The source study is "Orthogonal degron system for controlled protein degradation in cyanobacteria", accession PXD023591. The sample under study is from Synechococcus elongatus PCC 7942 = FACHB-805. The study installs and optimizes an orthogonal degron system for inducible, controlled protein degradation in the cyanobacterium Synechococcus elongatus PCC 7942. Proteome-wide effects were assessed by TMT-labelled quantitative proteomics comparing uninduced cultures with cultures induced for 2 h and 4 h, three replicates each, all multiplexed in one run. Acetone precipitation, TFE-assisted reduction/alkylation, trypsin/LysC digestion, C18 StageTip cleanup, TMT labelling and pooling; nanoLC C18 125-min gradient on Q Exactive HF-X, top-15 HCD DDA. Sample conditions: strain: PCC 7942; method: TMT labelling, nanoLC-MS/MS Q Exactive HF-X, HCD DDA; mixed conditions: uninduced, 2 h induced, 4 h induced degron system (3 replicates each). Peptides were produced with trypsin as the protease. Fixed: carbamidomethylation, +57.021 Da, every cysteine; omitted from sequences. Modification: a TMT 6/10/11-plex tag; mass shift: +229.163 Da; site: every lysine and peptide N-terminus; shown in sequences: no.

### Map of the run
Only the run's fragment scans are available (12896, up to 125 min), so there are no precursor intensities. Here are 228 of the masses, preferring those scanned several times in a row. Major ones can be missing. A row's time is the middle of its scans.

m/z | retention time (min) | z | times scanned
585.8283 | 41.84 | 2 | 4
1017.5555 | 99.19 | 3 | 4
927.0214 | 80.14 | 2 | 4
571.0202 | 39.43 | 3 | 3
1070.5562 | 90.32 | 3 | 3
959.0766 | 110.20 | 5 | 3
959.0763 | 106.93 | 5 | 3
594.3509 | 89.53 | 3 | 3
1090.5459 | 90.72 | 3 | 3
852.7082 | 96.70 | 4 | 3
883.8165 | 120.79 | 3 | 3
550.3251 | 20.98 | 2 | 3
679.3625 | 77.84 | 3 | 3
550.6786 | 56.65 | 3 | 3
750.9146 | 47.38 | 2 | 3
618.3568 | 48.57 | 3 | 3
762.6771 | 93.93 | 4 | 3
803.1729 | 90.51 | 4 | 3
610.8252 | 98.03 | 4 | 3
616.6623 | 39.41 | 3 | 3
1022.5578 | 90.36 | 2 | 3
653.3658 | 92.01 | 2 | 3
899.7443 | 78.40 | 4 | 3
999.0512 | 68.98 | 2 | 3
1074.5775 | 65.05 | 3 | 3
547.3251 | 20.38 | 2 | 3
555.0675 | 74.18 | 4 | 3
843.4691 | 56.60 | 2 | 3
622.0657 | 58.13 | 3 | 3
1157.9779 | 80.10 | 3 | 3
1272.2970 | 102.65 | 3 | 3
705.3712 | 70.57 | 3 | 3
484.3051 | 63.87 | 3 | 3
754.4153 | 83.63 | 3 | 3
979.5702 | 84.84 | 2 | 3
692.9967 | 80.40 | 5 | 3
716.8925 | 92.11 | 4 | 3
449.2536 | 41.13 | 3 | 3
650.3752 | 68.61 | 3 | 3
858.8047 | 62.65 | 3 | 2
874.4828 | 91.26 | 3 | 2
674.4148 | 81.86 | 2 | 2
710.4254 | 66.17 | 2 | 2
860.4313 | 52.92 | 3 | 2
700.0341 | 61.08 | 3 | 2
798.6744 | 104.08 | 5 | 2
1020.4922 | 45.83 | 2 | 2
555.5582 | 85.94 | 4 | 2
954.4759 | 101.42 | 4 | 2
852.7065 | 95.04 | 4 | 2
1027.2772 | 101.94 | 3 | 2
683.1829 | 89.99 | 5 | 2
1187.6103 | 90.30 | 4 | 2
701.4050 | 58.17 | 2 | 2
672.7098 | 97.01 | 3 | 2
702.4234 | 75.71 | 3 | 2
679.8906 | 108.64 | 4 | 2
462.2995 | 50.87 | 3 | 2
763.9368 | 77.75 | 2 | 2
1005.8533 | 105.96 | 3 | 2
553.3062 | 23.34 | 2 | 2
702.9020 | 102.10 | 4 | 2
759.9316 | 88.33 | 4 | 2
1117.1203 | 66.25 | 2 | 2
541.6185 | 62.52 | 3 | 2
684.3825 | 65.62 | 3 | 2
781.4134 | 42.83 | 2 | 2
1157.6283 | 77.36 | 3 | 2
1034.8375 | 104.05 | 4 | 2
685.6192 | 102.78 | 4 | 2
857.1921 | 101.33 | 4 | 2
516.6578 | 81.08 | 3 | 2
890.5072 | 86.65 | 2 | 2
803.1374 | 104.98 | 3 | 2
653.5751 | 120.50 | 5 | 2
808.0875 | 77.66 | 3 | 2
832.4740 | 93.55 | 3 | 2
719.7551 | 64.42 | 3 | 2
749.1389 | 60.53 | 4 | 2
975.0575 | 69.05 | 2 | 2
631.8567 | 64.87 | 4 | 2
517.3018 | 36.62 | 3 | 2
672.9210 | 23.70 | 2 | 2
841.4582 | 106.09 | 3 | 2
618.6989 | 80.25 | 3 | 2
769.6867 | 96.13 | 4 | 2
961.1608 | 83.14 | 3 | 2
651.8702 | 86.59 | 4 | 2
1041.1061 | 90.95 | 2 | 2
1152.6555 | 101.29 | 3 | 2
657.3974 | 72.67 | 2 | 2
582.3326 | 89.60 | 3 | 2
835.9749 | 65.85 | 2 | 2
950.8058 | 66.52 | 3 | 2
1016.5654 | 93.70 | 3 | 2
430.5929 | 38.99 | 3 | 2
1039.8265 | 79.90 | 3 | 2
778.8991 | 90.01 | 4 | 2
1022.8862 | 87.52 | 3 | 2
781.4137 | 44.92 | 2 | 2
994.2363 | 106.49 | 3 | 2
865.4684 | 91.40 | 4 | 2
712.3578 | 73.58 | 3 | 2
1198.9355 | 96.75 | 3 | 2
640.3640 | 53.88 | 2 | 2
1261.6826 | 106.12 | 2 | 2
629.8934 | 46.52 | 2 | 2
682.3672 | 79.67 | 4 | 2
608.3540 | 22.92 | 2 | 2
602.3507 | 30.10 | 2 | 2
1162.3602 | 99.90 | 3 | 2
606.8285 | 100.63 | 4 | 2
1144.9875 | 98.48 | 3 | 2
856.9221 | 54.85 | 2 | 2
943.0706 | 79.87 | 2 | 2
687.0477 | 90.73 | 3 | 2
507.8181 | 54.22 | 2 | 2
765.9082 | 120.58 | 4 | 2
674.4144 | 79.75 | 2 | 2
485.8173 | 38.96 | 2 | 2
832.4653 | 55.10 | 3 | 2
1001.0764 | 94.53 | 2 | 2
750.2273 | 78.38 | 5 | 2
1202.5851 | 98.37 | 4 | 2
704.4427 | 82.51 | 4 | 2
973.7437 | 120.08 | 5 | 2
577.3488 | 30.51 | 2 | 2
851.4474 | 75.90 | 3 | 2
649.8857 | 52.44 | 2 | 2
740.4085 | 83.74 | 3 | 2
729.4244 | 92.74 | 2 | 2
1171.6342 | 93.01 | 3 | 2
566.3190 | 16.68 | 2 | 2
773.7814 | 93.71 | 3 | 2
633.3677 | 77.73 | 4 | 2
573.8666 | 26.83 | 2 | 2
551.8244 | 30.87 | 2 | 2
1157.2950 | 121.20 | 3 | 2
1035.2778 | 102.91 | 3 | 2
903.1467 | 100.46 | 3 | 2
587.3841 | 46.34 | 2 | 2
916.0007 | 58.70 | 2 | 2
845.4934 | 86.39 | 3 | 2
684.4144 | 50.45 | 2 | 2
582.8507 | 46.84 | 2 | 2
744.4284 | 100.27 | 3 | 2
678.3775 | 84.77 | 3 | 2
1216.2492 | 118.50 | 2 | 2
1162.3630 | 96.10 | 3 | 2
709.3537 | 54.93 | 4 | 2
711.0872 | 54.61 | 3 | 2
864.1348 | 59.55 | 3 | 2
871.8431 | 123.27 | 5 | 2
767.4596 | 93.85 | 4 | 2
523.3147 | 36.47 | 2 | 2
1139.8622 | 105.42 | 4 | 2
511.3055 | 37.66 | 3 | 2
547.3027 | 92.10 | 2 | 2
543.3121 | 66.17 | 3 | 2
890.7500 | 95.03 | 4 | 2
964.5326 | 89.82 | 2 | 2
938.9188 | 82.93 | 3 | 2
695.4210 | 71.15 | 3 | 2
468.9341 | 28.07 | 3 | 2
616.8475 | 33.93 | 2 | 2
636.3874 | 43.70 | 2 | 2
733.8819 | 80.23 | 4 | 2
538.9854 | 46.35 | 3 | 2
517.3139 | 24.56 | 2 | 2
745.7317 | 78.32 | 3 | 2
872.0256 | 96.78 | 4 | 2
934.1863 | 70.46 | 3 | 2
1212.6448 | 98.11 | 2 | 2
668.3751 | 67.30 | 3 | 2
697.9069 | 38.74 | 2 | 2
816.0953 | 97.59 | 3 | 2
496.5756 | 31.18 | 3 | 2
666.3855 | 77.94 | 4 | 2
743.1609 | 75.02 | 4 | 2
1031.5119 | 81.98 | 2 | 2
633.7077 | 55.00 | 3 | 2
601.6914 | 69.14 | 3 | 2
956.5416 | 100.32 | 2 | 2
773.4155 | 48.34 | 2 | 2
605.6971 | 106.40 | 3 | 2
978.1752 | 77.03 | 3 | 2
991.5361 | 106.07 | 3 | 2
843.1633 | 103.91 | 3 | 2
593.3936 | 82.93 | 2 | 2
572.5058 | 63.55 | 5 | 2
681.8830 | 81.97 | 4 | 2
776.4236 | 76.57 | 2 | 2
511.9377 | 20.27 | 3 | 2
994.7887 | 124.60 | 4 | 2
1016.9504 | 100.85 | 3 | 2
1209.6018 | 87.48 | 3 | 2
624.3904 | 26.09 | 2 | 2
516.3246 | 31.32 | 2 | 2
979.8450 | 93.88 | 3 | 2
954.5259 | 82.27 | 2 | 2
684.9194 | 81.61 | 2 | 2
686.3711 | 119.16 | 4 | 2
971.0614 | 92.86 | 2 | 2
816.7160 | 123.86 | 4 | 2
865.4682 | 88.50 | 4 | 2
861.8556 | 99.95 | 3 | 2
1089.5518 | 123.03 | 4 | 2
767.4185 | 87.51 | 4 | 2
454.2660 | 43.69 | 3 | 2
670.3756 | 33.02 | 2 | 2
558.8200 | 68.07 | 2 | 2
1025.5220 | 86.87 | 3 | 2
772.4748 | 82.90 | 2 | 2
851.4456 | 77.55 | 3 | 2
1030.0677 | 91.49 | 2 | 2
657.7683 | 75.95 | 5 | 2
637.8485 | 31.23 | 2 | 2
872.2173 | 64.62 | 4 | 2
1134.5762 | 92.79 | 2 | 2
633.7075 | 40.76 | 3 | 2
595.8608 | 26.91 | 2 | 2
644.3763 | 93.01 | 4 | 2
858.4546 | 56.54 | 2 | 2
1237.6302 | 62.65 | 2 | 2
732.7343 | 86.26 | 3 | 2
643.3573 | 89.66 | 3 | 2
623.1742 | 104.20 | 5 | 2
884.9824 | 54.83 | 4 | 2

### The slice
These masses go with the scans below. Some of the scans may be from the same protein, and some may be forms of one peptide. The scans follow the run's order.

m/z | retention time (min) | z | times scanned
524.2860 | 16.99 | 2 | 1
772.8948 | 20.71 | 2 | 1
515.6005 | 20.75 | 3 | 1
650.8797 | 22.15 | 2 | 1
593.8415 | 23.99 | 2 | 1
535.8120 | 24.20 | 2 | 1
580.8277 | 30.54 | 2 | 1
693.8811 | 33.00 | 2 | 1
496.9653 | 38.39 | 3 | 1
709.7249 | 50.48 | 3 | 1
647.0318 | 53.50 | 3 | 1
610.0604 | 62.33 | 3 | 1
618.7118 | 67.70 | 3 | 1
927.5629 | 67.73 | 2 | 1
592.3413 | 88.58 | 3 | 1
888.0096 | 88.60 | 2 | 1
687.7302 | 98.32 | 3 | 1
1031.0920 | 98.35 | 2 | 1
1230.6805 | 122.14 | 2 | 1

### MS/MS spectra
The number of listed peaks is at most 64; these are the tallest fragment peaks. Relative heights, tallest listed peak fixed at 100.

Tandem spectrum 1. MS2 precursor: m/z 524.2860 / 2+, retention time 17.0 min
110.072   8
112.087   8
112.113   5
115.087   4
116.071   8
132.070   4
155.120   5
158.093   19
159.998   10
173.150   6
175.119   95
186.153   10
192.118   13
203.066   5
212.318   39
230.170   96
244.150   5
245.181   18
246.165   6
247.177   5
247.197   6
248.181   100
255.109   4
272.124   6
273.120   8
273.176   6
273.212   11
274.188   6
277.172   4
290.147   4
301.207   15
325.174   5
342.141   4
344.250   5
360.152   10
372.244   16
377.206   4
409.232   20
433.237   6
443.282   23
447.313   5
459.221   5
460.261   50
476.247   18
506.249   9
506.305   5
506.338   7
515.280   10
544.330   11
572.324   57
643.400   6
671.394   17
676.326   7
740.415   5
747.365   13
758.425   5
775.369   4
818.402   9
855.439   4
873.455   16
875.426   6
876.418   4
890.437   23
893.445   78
Identified fragments: 175.119 is y1 +R | 290.147 is y2 +D | 476.247 is y4 +VS | 676.326 is y6 +AE | 747.365 is y7 +A | 301.207 is b1 +A | 372.244 is b2 +A | 443.282 is b3 +A | 572.324 is b4 +E | 671.394 is b5 +V | 758.425 is b6 +S | 873.455 is b7 +D | 158.093 is y1-NH3 | 273.120 is y2-NH3 | 360.152 is y3-NH3 | 459.221 is y4-NH3 | 740.415 is b6-H2O | 855.439 is b7-H2O | 273.212 is a1 | 344.250 is a2 | 544.330 is a4 | 643.400 is a5 | 515.280 is p-H2O^2 | 272.124 is int(AAE) | 112.087 is imm R-NH3 | 230.170 is tag ion
Peptide call: AAAEVSDR
Estimated confidence: firm, 99%
Source protein: Band 7 protein (SEA0026, Q54705)

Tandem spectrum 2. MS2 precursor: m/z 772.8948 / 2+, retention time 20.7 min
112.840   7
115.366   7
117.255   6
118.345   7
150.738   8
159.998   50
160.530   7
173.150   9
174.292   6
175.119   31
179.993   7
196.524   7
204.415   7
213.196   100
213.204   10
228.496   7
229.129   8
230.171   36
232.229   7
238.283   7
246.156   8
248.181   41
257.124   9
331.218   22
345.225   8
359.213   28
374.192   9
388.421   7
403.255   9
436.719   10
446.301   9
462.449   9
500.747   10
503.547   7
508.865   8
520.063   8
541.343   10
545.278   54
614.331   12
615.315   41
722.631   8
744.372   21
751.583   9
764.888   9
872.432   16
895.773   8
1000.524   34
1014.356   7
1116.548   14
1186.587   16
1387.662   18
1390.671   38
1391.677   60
Identified fragments: 175.119 is y1 +R | 246.156 is y2 +A | 345.225 is y3 +V | 1000.524 is y9 | 1186.587 is y11 +AD | 359.213 is b1 +E | 545.278 is b3 +AD | 744.372 is b5 +AQ | 872.432 is b6 +Q | 229.129 is y2-NH3 | 331.218 is a1 | 230.171 is tag ion
Peptide call: EADAQQQAEVAR
Estimated confidence: firm, 99%
Source protein: Band 7 protein (SEA0026, Q54705)

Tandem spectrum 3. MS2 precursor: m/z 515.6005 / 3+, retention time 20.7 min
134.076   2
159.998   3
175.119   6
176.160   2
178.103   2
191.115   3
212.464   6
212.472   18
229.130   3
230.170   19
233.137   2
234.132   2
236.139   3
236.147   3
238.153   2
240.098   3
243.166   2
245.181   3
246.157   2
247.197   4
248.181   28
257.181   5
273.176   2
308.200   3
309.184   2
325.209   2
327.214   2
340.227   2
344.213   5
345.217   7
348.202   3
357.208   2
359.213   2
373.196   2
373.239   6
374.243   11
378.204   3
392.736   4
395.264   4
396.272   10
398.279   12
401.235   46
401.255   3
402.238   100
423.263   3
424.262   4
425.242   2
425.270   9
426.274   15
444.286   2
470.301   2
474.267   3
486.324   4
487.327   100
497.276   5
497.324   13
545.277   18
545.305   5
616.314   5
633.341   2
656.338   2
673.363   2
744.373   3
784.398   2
Same neutral mass as scan 2, in a different charge state and at about the same time. Shared peaks include scan 2's b1, b3, b5, y1 and y2.
Identified fragments: 175.119 is y1 +R | 246.157 is y2 +A | 474.267 is y4 +EV | 545.305 is y5 +A | 673.363 is y6 +Q | 359.213 is b1 +E | 545.277 is b3 +AD | 616.314 is b4 +A | 744.373 is b5 +Q | 229.130 is y2-NH3 | 327.214 is y3-H2O | 656.338 is y6-NH3 | 784.398 is y7-NH3 | 230.170 is tag ion
Peptide call: EADAQQQAEVAR
Estimated confidence: good, 90%
Source protein: Band 7 protein (SEA0026, Q54705)

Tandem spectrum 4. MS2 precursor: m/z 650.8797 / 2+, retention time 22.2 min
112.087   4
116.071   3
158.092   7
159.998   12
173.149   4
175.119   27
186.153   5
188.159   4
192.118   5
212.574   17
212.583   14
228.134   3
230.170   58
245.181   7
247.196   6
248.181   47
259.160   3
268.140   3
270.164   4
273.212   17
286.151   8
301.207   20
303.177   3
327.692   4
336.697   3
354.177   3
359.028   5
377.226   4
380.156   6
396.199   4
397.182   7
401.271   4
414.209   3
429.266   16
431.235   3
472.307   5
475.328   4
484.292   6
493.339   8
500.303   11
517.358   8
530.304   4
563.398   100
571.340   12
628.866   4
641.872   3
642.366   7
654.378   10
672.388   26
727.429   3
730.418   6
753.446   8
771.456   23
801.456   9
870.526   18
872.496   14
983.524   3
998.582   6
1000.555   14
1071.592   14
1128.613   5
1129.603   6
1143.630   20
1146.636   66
Identified fragments: 175.119 is y1 +R | 303.177 is y2 +Q | 431.235 is y3 +Q | 530.304 is y4 +V | 730.418 is y6 +TV | 801.456 is y7 +A | 872.496 is y8 +A | 1000.555 is y9 +Q | 301.207 is b1 +A | 429.266 is b2 +Q | 500.303 is b3 +A | 571.340 is b4 +A | 672.388 is b5 +T | 771.456 is b6 +V | 870.526 is b7 +V | 998.582 is b8 +Q | 158.092 is y1-NH3 | 286.151 is y2-NH3 | 414.209 is y3-NH3 | 983.524 is y9-NH3 | 654.378 is b5-H2O | 753.446 is b6-H2O | 273.212 is a1 | 401.271 is a2 | 472.307 is a3 | 641.872 is p-H2O^2 | 642.366 is p-NH3^2 | 112.087 is imm R-NH3 | 230.170 is tag ion
Peptide call: AQAATVVQQR
Estimated confidence: firm, 99%
Source protein: Band 7 protein (SEA0026, Q54705)

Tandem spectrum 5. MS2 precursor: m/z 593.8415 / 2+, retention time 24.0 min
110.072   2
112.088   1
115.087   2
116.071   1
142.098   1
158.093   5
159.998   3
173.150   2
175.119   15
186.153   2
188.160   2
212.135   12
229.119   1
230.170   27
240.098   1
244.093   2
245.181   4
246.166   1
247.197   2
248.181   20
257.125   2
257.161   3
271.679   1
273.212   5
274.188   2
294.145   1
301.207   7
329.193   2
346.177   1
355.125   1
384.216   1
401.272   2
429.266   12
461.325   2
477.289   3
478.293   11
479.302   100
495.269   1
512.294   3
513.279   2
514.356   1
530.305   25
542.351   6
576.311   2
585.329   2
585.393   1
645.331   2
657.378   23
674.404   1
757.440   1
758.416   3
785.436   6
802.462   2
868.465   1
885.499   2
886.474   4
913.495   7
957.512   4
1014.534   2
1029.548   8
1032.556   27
Identified fragments: 175.119 is y1 +R | 274.188 is y2 +V | 530.305 is y4 +QQ | 645.331 is y5 +D | 758.416 is y6 +L | 886.474 is y7 +Q | 301.207 is b1 +A | 429.266 is b2 +Q | 542.351 is b3 +L | 657.378 is b4 +D | 785.436 is b5 +Q | 913.495 is b6 +Q | 158.093 is y1-NH3 | 257.161 is y2-NH3 | 512.294 is y4-H2O | 513.279 is y4-NH3 | 868.465 is y7-H2O | 273.212 is a1 | 401.272 is a2 | 514.356 is a3 | 757.440 is a5 | 885.499 is a6 | 585.329 is p-NH3^2 | 112.088 is imm R-NH3 | 230.170 is tag ion
Peptide call: AQLDQQVR
Estimated confidence: firm, 99%
Source protein: Band 7 protein (SEA0026, Q54705)

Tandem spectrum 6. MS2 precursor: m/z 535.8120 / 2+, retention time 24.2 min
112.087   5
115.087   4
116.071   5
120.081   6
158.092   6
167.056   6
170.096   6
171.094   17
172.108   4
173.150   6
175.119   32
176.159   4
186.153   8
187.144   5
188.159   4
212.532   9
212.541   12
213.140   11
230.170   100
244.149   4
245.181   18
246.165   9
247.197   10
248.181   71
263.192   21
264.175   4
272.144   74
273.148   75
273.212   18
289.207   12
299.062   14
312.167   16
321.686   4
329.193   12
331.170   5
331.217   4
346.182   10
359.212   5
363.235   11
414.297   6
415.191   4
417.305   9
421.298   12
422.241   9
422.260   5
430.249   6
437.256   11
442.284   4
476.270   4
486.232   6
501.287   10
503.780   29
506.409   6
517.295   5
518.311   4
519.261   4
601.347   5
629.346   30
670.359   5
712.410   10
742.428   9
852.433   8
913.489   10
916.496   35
Identified fragments: 175.119 is y1 +R | 329.193 is y3 +PG | 712.410 is y7 | 359.212 is b1 +E | 430.249 is b2 +A | 501.287 is b3 +A | 629.346 is b4 +Q | 742.428 is b5 +I | 158.092 is y1-NH3 | 312.167 is y3-NH3 | 331.217 is a1 | 601.347 is a4 | 112.087 is imm R-NH3 | 230.170 is tag ion
Peptide call: EAAQIPGR
Estimated confidence: firm, 99%
Source protein: Band 7 protein (SEA0026, Q54705)

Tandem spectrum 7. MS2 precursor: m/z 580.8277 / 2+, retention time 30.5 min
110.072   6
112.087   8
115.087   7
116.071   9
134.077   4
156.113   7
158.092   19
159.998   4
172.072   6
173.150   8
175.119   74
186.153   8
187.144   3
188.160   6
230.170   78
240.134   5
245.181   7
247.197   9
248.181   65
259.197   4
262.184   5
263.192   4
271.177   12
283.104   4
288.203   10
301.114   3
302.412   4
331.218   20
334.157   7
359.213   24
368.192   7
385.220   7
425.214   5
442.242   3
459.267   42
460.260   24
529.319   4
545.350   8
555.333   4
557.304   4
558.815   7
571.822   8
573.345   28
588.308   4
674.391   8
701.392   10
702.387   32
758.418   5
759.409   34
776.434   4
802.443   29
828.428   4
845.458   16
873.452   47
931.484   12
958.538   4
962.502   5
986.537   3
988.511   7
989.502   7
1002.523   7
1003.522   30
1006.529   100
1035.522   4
Identified fragments: 175.119 is y1 +R | 288.203 is y2 +L | 459.267 is y4 +GN | 588.308 is y5 +E | 701.392 is y6 +L | 802.443 is y7 +T | 359.213 is b1 +E | 460.260 is b2 +T | 573.345 is b3 +L | 702.387 is b4 +E | 759.409 is b5 +G | 873.452 is b6 +N | 986.537 is b7 +L | 158.092 is y1-NH3 | 271.177 is y2-NH3 | 385.220 is y3-NH3 | 555.333 is b3-H2O | 331.218 is a1 | 545.350 is a3 | 674.391 is a4 | 845.458 is a6 | 958.538 is a7 | 571.822 is p-H2O^2 | 172.072 is int(GN) | 283.104 is int(EGN-H2O) | 301.114 is int(EGN) | 112.087 is imm R-NH3 | 230.170 is tag ion
Peptide call: ETLEGNLR
Estimated confidence: firm, 99%
Source protein: Band 7 protein (SEA0026, Q54705)

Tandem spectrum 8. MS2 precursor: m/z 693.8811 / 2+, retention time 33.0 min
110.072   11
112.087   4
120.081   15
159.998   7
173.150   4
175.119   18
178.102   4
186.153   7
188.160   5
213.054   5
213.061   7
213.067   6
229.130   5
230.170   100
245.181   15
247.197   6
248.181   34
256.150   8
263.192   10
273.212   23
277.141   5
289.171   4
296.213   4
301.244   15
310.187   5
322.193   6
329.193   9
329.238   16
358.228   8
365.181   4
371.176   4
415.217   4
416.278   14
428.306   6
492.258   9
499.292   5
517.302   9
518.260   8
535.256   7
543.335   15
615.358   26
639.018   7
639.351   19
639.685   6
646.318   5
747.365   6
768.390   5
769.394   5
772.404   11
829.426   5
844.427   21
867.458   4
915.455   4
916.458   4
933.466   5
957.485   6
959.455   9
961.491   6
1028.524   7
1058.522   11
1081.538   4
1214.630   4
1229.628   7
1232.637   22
Identified fragments: 175.119 is y1 +R | 615.358 is y6 | 844.427 is y9 +GGD | 959.455 is y10 +D | 1058.522 is y11 +V | 329.238 is b1 +V | 428.306 is b2 +V | 543.335 is b3 +D | 772.404 is b6 +GGD | 829.426 is b7 +G | 957.485 is b8 +Q | 1028.524 is b9 +A | 229.130 is y2-NH3 | 769.394 is y8-H2O | 301.244 is a1 | 112.087 is imm R-NH3 | 230.170 is tag ion
Peptide call: VVDGGDGQALAR
Estimated confidence: firm, 99%
Source protein: Band 7 protein (SEA0026, Q54705)
Another precursor seems to contribute: QCQTVSFIVHRPGRY/3 at m/z 693.04, with 492.258 is y4 | 518.260 is b2 | 646.318 is b3 | 747.365 is b4 | 933.466 is b6

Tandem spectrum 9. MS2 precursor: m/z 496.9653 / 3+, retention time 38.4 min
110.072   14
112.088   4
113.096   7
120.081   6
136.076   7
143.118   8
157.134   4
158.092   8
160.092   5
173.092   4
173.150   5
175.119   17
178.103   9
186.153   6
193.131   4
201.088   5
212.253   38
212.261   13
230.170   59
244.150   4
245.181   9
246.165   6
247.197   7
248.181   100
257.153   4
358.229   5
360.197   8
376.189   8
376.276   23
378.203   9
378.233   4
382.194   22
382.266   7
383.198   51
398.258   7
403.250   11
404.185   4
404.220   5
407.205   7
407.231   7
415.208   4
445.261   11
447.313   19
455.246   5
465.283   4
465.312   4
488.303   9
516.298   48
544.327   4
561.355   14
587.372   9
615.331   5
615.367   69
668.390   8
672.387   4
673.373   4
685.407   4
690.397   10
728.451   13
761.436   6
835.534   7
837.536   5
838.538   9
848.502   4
Identified fragments: 376.276 is y1 +K | 447.313 is y2 +A | 561.355 is y3 +N | 690.397 is y4 +E | 761.436 is y5 +A | 445.261 is b3 +GSA | 516.298 is b4 +A | 615.367 is b5 +V | 728.451 is b6 +L | 544.327 is y3-NH3 | 672.387 is y4-H2O | 673.373 is y4-NH3 | 488.303 is a4 | 587.372 is a5 | 230.170 is tag ion
Peptide call: GSAAVLAENAK
Estimated confidence: firm, 99%
Source protein: Band 7 protein (SEA0026, Q54705)

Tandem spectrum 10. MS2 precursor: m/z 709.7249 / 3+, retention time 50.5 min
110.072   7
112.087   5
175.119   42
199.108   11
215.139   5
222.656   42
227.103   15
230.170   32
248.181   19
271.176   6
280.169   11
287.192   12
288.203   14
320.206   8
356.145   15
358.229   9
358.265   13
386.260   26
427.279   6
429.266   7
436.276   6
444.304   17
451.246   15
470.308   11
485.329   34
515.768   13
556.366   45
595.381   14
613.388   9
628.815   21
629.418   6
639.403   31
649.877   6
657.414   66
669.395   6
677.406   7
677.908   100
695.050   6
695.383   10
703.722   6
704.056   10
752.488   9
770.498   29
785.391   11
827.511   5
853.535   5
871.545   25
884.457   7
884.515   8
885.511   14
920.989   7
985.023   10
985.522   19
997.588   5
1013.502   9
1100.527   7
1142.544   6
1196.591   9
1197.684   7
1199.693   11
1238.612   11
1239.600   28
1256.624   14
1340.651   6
Identified fragments: 175.119 is y1 +R | 288.203 is y2 +L | 444.304 is y3 +R | 222.656 is y3^2 | 280.169 is y4^2 +D | 451.246 is y7^2 +VNE | 515.768 is y8^2 +E | 1256.624 is y10 +PE | 628.815 is y10^2 | 920.989 is y16^2 | 287.192 is b1 +G | 386.260 is b2 +V | 485.329 is b3 +V | 556.366 is b4 +A | 657.414 is b5 +T | 770.498 is b6 +L | 871.545 is b7 +T | 271.176 is y2-NH3 | 427.279 is y3-NH3 | 785.391 is y6-NH3 | 884.457 is y7-NH3 | 1013.502 is y8-NH3 | 1142.544 is y9-NH3 | 1238.612 is y10-H2O | 1239.600 is y10-NH3 | 1340.651 is y11-NH3 | 639.403 is b5-H2O | 752.488 is b6-H2O | 853.535 is b7-H2O | 358.265 is a2 | 629.418 is a5 | 703.722 is p-H2O^3 | 704.056 is p-NH3^3 | 199.108 is int(TP) | 215.139 is int(TL) | 227.103 is int(PE) | 356.145 is int(PEE) | 112.087 is imm R-NH3 | 230.170 is tag ion
Peptide call: GVVATLTPEEVNEDRLR
Estimated confidence: firm, 99%
Source protein: Band 7 protein (SEA0026, Q54705)

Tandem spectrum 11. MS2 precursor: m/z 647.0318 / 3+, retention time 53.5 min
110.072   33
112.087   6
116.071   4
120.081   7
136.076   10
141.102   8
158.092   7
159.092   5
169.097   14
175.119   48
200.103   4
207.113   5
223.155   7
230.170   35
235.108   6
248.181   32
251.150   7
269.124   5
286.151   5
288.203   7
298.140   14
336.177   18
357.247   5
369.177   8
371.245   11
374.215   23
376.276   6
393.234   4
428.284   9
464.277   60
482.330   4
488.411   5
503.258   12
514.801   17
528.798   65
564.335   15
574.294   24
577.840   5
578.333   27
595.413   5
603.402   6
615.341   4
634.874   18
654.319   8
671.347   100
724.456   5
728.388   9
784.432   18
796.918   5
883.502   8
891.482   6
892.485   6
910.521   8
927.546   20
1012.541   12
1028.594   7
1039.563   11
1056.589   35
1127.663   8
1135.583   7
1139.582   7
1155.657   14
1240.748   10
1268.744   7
Identified fragments: 175.119 is y1 +R | 374.215 is y3 +AQ | 503.258 is y4 +E | 574.294 is y5 +A | 671.347 is y6 +P | 336.177 is y6^2 | 784.432 is y7 +L | 883.502 is y8 +V | 1012.541 is y9 +E | 371.245 is b4^2 | 927.546 is b6 +AD | 464.277 is b6^2 | 1056.589 is b7 +E | 528.798 is b7^2 | 1155.657 is b8 +V | 578.333 is b8^2 | 1268.744 is b9 +L | 634.874 is b9^2 | 158.092 is y1-NH3 | 286.151 is y2-NH3 | 654.319 is y6-NH3 | 482.330 is b2-NH3 | 595.413 is b3-NH3 | 724.456 is b4-NH3 | 910.521 is b6-NH3 | 1039.563 is b7-NH3 | 1028.594 is a7 | 1127.663 is a8 | 1240.748 is a9 | 141.102 is int(PA-CO) | 169.097 is int(PA) | 200.103 is int(AQ) | 298.140 is int(PAE) | 369.177 is int(PAEA) | 112.087 is imm R-NH3 | 230.170 is tag ion
Peptide call: LRLEADEVLPAEAQR
Estimated confidence: firm, 99%
Source protein: Band 7 protein (SEA0026, Q54705)

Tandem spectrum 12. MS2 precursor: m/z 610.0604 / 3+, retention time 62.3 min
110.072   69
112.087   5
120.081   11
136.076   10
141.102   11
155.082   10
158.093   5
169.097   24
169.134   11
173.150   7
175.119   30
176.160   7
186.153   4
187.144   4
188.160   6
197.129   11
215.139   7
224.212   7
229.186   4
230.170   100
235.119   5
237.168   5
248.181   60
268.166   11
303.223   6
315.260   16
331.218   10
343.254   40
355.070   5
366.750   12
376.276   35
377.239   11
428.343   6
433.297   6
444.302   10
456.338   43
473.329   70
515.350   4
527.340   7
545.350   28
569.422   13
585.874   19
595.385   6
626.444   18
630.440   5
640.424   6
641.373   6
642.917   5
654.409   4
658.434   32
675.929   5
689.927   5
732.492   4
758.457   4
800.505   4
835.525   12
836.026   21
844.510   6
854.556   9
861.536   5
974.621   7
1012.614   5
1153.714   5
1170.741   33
Identified fragments: 175.119 is y1 +R | 732.492 is y4 +TVK | 366.750 is y4^2 | 861.536 is y5 +E | 974.621 is y6 +I | 1170.741 is y8 +PV | 585.874 is y8^2 | 331.218 is b1 +T | 444.302 is b2 +L | 545.350 is b3 +T | 658.434 is b4 +I | 854.556 is b6 +PV | 158.093 is y1-NH3 | 515.350 is y2-NH3 | 844.510 is y5-NH3 | 1153.714 is y8-NH3 | 527.340 is b3-H2O | 640.424 is b4-H2O | 303.223 is a1 | 630.440 is a4 | 112.087 is imm R-NH3 | 230.170 is tag ion
Peptide call: TLTIPVIETVKR
Estimated confidence: firm, 99%
Source protein: Band 7 protein (SEA0026, Q54705)

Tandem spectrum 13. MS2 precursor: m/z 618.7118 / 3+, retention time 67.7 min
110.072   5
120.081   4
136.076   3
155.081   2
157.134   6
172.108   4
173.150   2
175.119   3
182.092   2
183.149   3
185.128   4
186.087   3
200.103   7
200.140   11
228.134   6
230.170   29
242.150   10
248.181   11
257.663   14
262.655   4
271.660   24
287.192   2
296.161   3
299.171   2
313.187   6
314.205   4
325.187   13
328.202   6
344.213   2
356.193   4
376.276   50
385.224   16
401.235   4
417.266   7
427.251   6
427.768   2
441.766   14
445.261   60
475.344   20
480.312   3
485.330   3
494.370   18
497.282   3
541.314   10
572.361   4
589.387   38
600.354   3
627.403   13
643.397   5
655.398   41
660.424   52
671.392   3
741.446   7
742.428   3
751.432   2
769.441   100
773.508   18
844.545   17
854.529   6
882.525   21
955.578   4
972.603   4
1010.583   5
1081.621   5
Identified fragments: 376.276 is y1 +K | 475.344 is y2 +V | 589.387 is y3 +N | 660.424 is y4 +A | 773.508 is y5 +I | 844.545 is y6 +A | 972.603 is y7 +Q | 287.192 is b1 +G | 344.213 is b2 +G | 445.261 is b3 +T | 655.398 is b5 +PI | 769.441 is b6 +N | 882.525 is b7 +I | 1010.583 is b8 +Q | 1081.621 is b9 +A | 572.361 is y3-NH3 | 643.397 is y4-NH3 | 955.578 is y7-NH3 | 427.251 is b3-H2O | 751.432 is b6-H2O | 417.266 is a3 | 627.403 is a5 | 741.446 is a6 | 854.529 is a7 | 157.134 is int(AI-CO) | 172.108 is int(QA-CO) | 185.128 is int(AI) | 186.087 is int(AN) | 200.103 is int(QA) | 200.140 is int(IN-CO) | 228.134 is int(IN) | 242.150 is int(IQ) | 299.171 is int(IAN) | 313.187 is int(IQA) | 325.187 is int(PIN) | 356.193 is int(NIQ) | 230.170 is tag ion
Peptide call: GGTPINIQAIANVK
Estimated confidence: firm, 99%
Source protein: Band 7 protein (SEA0026, Q54705)

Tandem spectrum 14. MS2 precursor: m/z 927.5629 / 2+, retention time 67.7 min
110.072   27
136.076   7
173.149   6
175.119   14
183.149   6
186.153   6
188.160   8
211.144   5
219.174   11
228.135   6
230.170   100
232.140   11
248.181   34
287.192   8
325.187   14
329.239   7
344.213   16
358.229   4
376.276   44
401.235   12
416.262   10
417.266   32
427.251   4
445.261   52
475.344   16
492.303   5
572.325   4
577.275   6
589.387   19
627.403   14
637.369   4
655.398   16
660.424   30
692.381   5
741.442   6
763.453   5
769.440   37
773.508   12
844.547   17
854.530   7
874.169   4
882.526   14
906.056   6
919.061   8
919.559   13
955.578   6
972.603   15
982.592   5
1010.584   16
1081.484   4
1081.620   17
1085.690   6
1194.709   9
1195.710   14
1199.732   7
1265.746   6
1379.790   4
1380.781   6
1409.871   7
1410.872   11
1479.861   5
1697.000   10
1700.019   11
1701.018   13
The same neutral mass as scan 13, at another charge and at about the same time. Shared peaks include scan 13's b9, y1, y2, y3, y4, y5, y6 and y7.
Identified fragments: 376.276 is y1 +K | 475.344 is y2 +V | 589.387 is y3 +N | 660.424 is y4 +A | 773.508 is y5 +I | 844.547 is y6 +A | 972.603 is y7 +Q | 1085.690 is y8 +I | 1199.732 is y9 +N | 1409.871 is y11 +PI | 287.192 is b1 +G | 344.213 is b2 +G | 445.261 is b3 +T | 655.398 is b5 +PI | 769.440 is b6 +N | 882.526 is b7 +I | 1010.584 is b8 +Q | 1081.620 is b9 +A | 1194.709 is b10 +I | 1265.746 is b11 +A | 1379.790 is b12 +N | 955.578 is y7-NH3 | 427.251 is b3-H2O | 417.266 is a3 | 627.403 is a5 | 741.442 is a6 | 854.530 is a7 | 982.592 is a8 | 183.149 is int(PI-CO) | 211.144 is int(PI) | 228.135 is int(IN) | 325.187 is int(PIN) | 637.369 is int(PINIQA) | 230.170 is tag ion | 1380.781 is b12 isotope
Peptide call: GGTPINIQAIANVK
Estimated confidence: firm, 99%
Source protein: Band 7 protein (SEA0026, Q54705)

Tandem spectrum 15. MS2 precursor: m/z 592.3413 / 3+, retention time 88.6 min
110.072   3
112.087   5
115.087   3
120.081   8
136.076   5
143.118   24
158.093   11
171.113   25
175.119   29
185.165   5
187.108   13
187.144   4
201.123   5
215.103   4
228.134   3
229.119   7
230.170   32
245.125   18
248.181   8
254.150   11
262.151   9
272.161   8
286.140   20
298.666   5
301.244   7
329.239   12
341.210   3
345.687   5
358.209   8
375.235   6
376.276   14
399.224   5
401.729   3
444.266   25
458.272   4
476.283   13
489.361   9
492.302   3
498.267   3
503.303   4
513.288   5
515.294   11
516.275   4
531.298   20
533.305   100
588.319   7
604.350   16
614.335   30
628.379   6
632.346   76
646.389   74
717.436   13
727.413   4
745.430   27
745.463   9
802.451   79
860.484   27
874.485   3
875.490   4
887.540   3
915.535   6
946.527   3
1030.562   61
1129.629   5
Identified fragments: 175.119 is y1 +R | 262.151 is y2 +S | 375.235 is y3 +L | 476.283 is y4 +T | 533.305 is y5 +G | 646.389 is y6 +I | 745.463 is y7 +V | 860.484 is y8 +D | 329.239 is b1 +V | 444.266 is b2 +D | 531.298 is b3 +S | 632.346 is b4 +T | 745.430 is b5 +L | 802.451 is b6 +G | 915.535 is b7 +L | 1030.562 is b8 +D | 1129.629 is b9 +V | 158.093 is y1-NH3 | 245.125 is y2-NH3 | 358.209 is y3-NH3 | 458.272 is y4-H2O | 515.294 is y5-H2O | 516.275 is y5-NH3 | 628.379 is y6-H2O | 513.288 is b3-H2O | 614.335 is b4-H2O | 727.413 is b5-H2O | 301.244 is a1 | 503.303 is a3 | 604.350 is a4 | 717.436 is a5 | 887.540 is a7 | 143.118 is int(LG-CO) | 171.113 is int(LG) | 187.108 is int(DV-CO) | 201.123 is int(LS) | 215.103 is int(DV) | 229.119 is int(LD) | 254.150 is int(TLG-H2O) | 272.161 is int(TLG) | 286.140 is int(GLD) | 399.224 is int(LGLD) | 112.087 is imm R-NH3 | 230.170 is tag ion
Peptide call: VDSTLGLDVIGTLSR
Estimated confidence: firm, 99%
Source protein: Band 7 protein (SEA0026, Q54705)

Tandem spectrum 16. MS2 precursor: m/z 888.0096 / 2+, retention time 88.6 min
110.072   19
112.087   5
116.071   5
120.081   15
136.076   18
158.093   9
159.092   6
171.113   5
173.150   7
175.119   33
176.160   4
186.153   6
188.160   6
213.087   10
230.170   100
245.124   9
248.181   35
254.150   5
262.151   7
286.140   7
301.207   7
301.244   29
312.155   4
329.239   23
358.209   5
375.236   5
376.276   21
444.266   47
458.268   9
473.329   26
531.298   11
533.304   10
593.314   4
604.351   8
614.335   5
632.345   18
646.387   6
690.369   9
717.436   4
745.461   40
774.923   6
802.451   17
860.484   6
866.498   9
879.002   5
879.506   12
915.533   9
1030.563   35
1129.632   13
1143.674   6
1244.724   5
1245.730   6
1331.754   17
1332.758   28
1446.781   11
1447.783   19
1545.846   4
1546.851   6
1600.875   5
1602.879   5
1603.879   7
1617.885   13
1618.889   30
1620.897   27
Same neutral mass as scan 15, in a different charge state and at about the same time. Shared peaks include that scan's b9, y1, y2, y3, y5, y6, y7 and y8.
Identified fragments: 175.119 is y1 +R | 262.151 is y2 +S | 375.236 is y3 +L | 533.304 is y5 +GT | 646.387 is y6 +I | 745.461 is y7 +V | 860.484 is y8 +D | 1143.674 is y11 +LGL | 1244.724 is y12 +T | 1331.754 is y13 +S | 1446.781 is y14 +D | 329.239 is b1 +V | 444.266 is b2 +D | 531.298 is b3 +S | 632.345 is b4 +T | 802.451 is b6 +LG | 915.533 is b7 +L | 1030.563 is b8 +D | 1129.632 is b9 +V | 158.093 is y1-NH3 | 245.124 is y2-NH3 | 358.209 is y3-NH3 | 458.268 is y4-H2O | 614.335 is b4-H2O | 301.244 is a1 | 604.351 is a4 | 879.002 is p-H2O^2 | 171.113 is int(LG) | 286.140 is int(GLD) | 112.087 is imm R-NH3 | 230.170 is tag ion | 1245.730 is y12 isotope | 1447.783 is y14 isotope
Peptide call: VDSTLGLDVIGTLSR
Estimated confidence: firm, 99%
Source protein: Band 7 protein (SEA0026, Q54705)

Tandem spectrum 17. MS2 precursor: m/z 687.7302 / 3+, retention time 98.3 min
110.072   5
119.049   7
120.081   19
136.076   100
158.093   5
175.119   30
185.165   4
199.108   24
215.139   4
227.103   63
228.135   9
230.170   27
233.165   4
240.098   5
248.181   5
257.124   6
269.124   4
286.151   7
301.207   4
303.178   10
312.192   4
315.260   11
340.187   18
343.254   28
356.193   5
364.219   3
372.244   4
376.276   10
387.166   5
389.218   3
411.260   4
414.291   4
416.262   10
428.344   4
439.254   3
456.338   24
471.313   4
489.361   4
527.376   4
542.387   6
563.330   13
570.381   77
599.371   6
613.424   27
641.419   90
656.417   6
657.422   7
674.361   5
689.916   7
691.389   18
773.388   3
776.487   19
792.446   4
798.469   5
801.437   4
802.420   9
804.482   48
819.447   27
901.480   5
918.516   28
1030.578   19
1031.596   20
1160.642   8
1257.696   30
Identified fragments: 175.119 is y1 +R | 303.178 is y2 +Q | 416.262 is y3 +L | 563.330 is y4 +F | 691.389 is y5 +Q | 819.447 is y6 +Q | 918.516 is y7 +V | 1031.596 is y8 +I | 1160.642 is y9 +E | 1257.696 is y10 +P | 343.254 is b1 +L | 456.338 is b2 +I | 570.381 is b3 +N | 641.419 is b4 +A | 804.482 is b5 +Y | 1030.578 is b7 +PE | 158.093 is y1-NH3 | 286.151 is y2-NH3 | 674.361 is y5-NH3 | 802.420 is y6-NH3 | 315.260 is a1 | 428.344 is a2 | 542.387 is a3 | 613.424 is a4 | 776.487 is a5 | 199.108 is int(PE-CO) | 227.103 is int(PE) | 228.135 is int(IN) | 257.124 is int(QQ) | 340.187 is int(PEI) | 356.193 is int(VQQ) | 389.218 is int(QFL) | 439.254 is int(PEIV) | 120.081 is imm F | 136.076 is imm Y | 230.170 is tag ion
Peptide call: LINAYPEIVQQFLQR
Estimated confidence: firm, 99%
Source protein: Band 7 protein (SEA0026, Q54705)

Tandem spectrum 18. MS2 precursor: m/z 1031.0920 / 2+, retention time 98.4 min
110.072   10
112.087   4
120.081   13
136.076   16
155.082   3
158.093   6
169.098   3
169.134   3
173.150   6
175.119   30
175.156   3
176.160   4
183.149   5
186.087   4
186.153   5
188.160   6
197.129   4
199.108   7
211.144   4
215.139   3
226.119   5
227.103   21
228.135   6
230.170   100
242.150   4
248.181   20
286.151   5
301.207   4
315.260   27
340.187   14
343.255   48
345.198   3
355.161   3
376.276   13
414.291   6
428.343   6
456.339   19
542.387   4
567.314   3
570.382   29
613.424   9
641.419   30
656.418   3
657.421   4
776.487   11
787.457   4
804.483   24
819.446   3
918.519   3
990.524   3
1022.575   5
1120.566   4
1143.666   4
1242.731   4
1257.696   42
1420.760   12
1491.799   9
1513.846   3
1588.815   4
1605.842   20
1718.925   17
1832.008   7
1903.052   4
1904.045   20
The same neutral mass as scan 17, at another charge and at about the same time. Shared peaks include that scan's b2, b3, b4, b5, y1, y6, y7 and y10.
Identified fragments: 175.119 is y1 +R | 819.446 is y6 | 918.519 is y7 +V | 1257.696 is y10 +PEI | 1420.760 is y11 +Y | 1491.799 is y12 +A | 1605.842 is y13 +N | 1718.925 is y14 +I | 343.255 is b1 +L | 456.339 is b2 +I | 570.382 is b3 +N | 641.419 is b4 +A | 804.483 is b5 +Y | 1143.666 is b8 +PEI | 1242.731 is b9 +V | 158.093 is y1-NH3 | 286.151 is y2-NH3 | 1588.815 is y13-NH3 | 787.457 is b5-NH3 | 315.260 is a1 | 428.343 is a2 | 542.387 is a3 | 613.424 is a4 | 776.487 is a5 | 1022.575 is p-NH3^2 | 186.087 is int(NA) | 199.108 is int(PE-CO) | 227.103 is int(PE) | 228.135 is int(IN) | 242.150 is int(LQ) | 340.187 is int(PEI) | 567.314 is int(PEIVQ) | 112.087 is imm R-NH3 | 120.081 is imm F | 136.076 is imm Y | 230.170 is tag ion
Peptide call: LINAYPEIVQQFLQR
Estimated confidence: firm, 99%
Source protein: Band 7 protein (SEA0026, Q54705)

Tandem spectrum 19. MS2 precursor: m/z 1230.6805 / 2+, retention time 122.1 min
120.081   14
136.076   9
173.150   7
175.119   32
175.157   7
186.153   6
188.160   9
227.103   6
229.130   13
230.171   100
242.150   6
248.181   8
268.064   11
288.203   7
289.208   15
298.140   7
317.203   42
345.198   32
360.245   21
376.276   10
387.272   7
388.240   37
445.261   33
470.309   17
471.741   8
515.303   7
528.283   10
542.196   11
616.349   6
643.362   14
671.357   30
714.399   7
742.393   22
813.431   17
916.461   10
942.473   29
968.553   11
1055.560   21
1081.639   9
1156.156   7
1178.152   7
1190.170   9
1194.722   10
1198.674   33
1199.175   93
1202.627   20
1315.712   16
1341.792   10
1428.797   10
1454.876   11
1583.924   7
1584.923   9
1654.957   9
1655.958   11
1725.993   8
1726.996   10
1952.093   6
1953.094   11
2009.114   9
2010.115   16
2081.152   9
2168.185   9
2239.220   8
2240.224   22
Identified fragments: 175.119 is y1 +R | 288.203 is y2 +L | 387.272 is y3 +V | 317.203 is b1 +S | 388.240 is b2 +A | 445.261 is b3 +G | 671.357 is b5 +PE | 742.393 is b6 +A | 813.431 is b7 +A | 942.473 is b8 +E | 1055.560 is b9 +L | 1202.627 is b10 +F | 1315.712 is b11 +L | 1428.797 is b12 +I | 470.309 is y4-CH4SO | 968.553 is y8-CH4SO | 1081.639 is y9-CH4SO | 1194.722 is y10-CH4SO | 1341.792 is y11-CH4SO | 1454.876 is y12-CH4SO | 1583.924 is y13-CH4SO | 1654.957 is y14-CH4SO | 1725.993 is y15-CH4SO | 1952.093 is y17-CH4SO | 2009.114 is y18-CH4SO | 289.208 is a1 | 360.245 is a2 | 643.362 is a5 | 714.399 is a6 | 1198.674 is p-CH4SO^2 | 298.140 is int(PEA) | 120.081 is imm F | 230.171 is tag ion | 1584.923 is y13-CH4SO isotope | 1655.958 is y14-CH4SO isotope | 1726.996 is y15-CH4SO isotope | 1953.094 is y17-CH4SO isotope | 2010.115 is y18-CH4SO isotope
Peptide call: SAGPEAAELFLIQQIEM[+15.9949]VLR
Estimated confidence: firm, 99%
Source protein: Band 7 protein (SEA0026, Q54705)

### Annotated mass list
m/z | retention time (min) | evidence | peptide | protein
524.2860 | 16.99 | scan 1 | AAAEVSDR | Band 7 protein (Q54705)
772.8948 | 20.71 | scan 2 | EADAQQQAEVAR | Band 7 protein (Q54705)
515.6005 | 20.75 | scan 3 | EADAQQQAEVAR | Band 7 protein (Q54705)
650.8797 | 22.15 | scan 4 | AQAATVVQQR | Band 7 protein (Q54705)
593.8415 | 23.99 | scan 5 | AQLDQQVR | Band 7 protein (Q54705)
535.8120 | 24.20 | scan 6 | EAAQIPGR | Band 7 protein (Q54705)
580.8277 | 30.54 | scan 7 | ETLEGNLR | Band 7 protein (Q54705)
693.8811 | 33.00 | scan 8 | VVDGGDGQALAR | Band 7 protein (Q54705)
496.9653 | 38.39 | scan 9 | GSAAVLAENAK | Band 7 protein (Q54705)
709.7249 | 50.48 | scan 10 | GVVATLTPEEVNEDRLR | Band 7 protein (Q54705)
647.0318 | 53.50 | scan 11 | LRLEADEVLPAEAQR | Band 7 protein (Q54705)
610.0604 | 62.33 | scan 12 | TLTIPVIETVKR | Band 7 protein (Q54705)
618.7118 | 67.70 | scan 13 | GGTPINIQAIANVK | Band 7 protein (Q54705)
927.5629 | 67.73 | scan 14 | GGTPINIQAIANVK | Band 7 protein (Q54705)
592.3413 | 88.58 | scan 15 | VDSTLGLDVIGTLSR | Band 7 protein (Q54705)
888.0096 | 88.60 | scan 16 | VDSTLGLDVIGTLSR | Band 7 protein (Q54705)
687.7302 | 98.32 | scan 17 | LINAYPEIVQQFLQR | Band 7 protein (Q54705)
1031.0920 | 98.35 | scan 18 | LINAYPEIVQQFLQR | Band 7 protein (Q54705)
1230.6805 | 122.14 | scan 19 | SAGPEAAELFLIQQIEM[+15.9949]VLR | Band 7 protein (Q54705)

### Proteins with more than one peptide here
- Scans 1, 2, 3, 4, 5, 6, 7, 8, 9, 10, 11, 12, 13, 14, 15, 16, 17, 18 and 19: 15 peptides of Band 7 protein (SEA0026, Q54705). These scans cover residues 87-98, 117-130, 159-183, 248-269, 278-285, 316-330, 339-357, 364-391 and 399-440 of its 446 residues.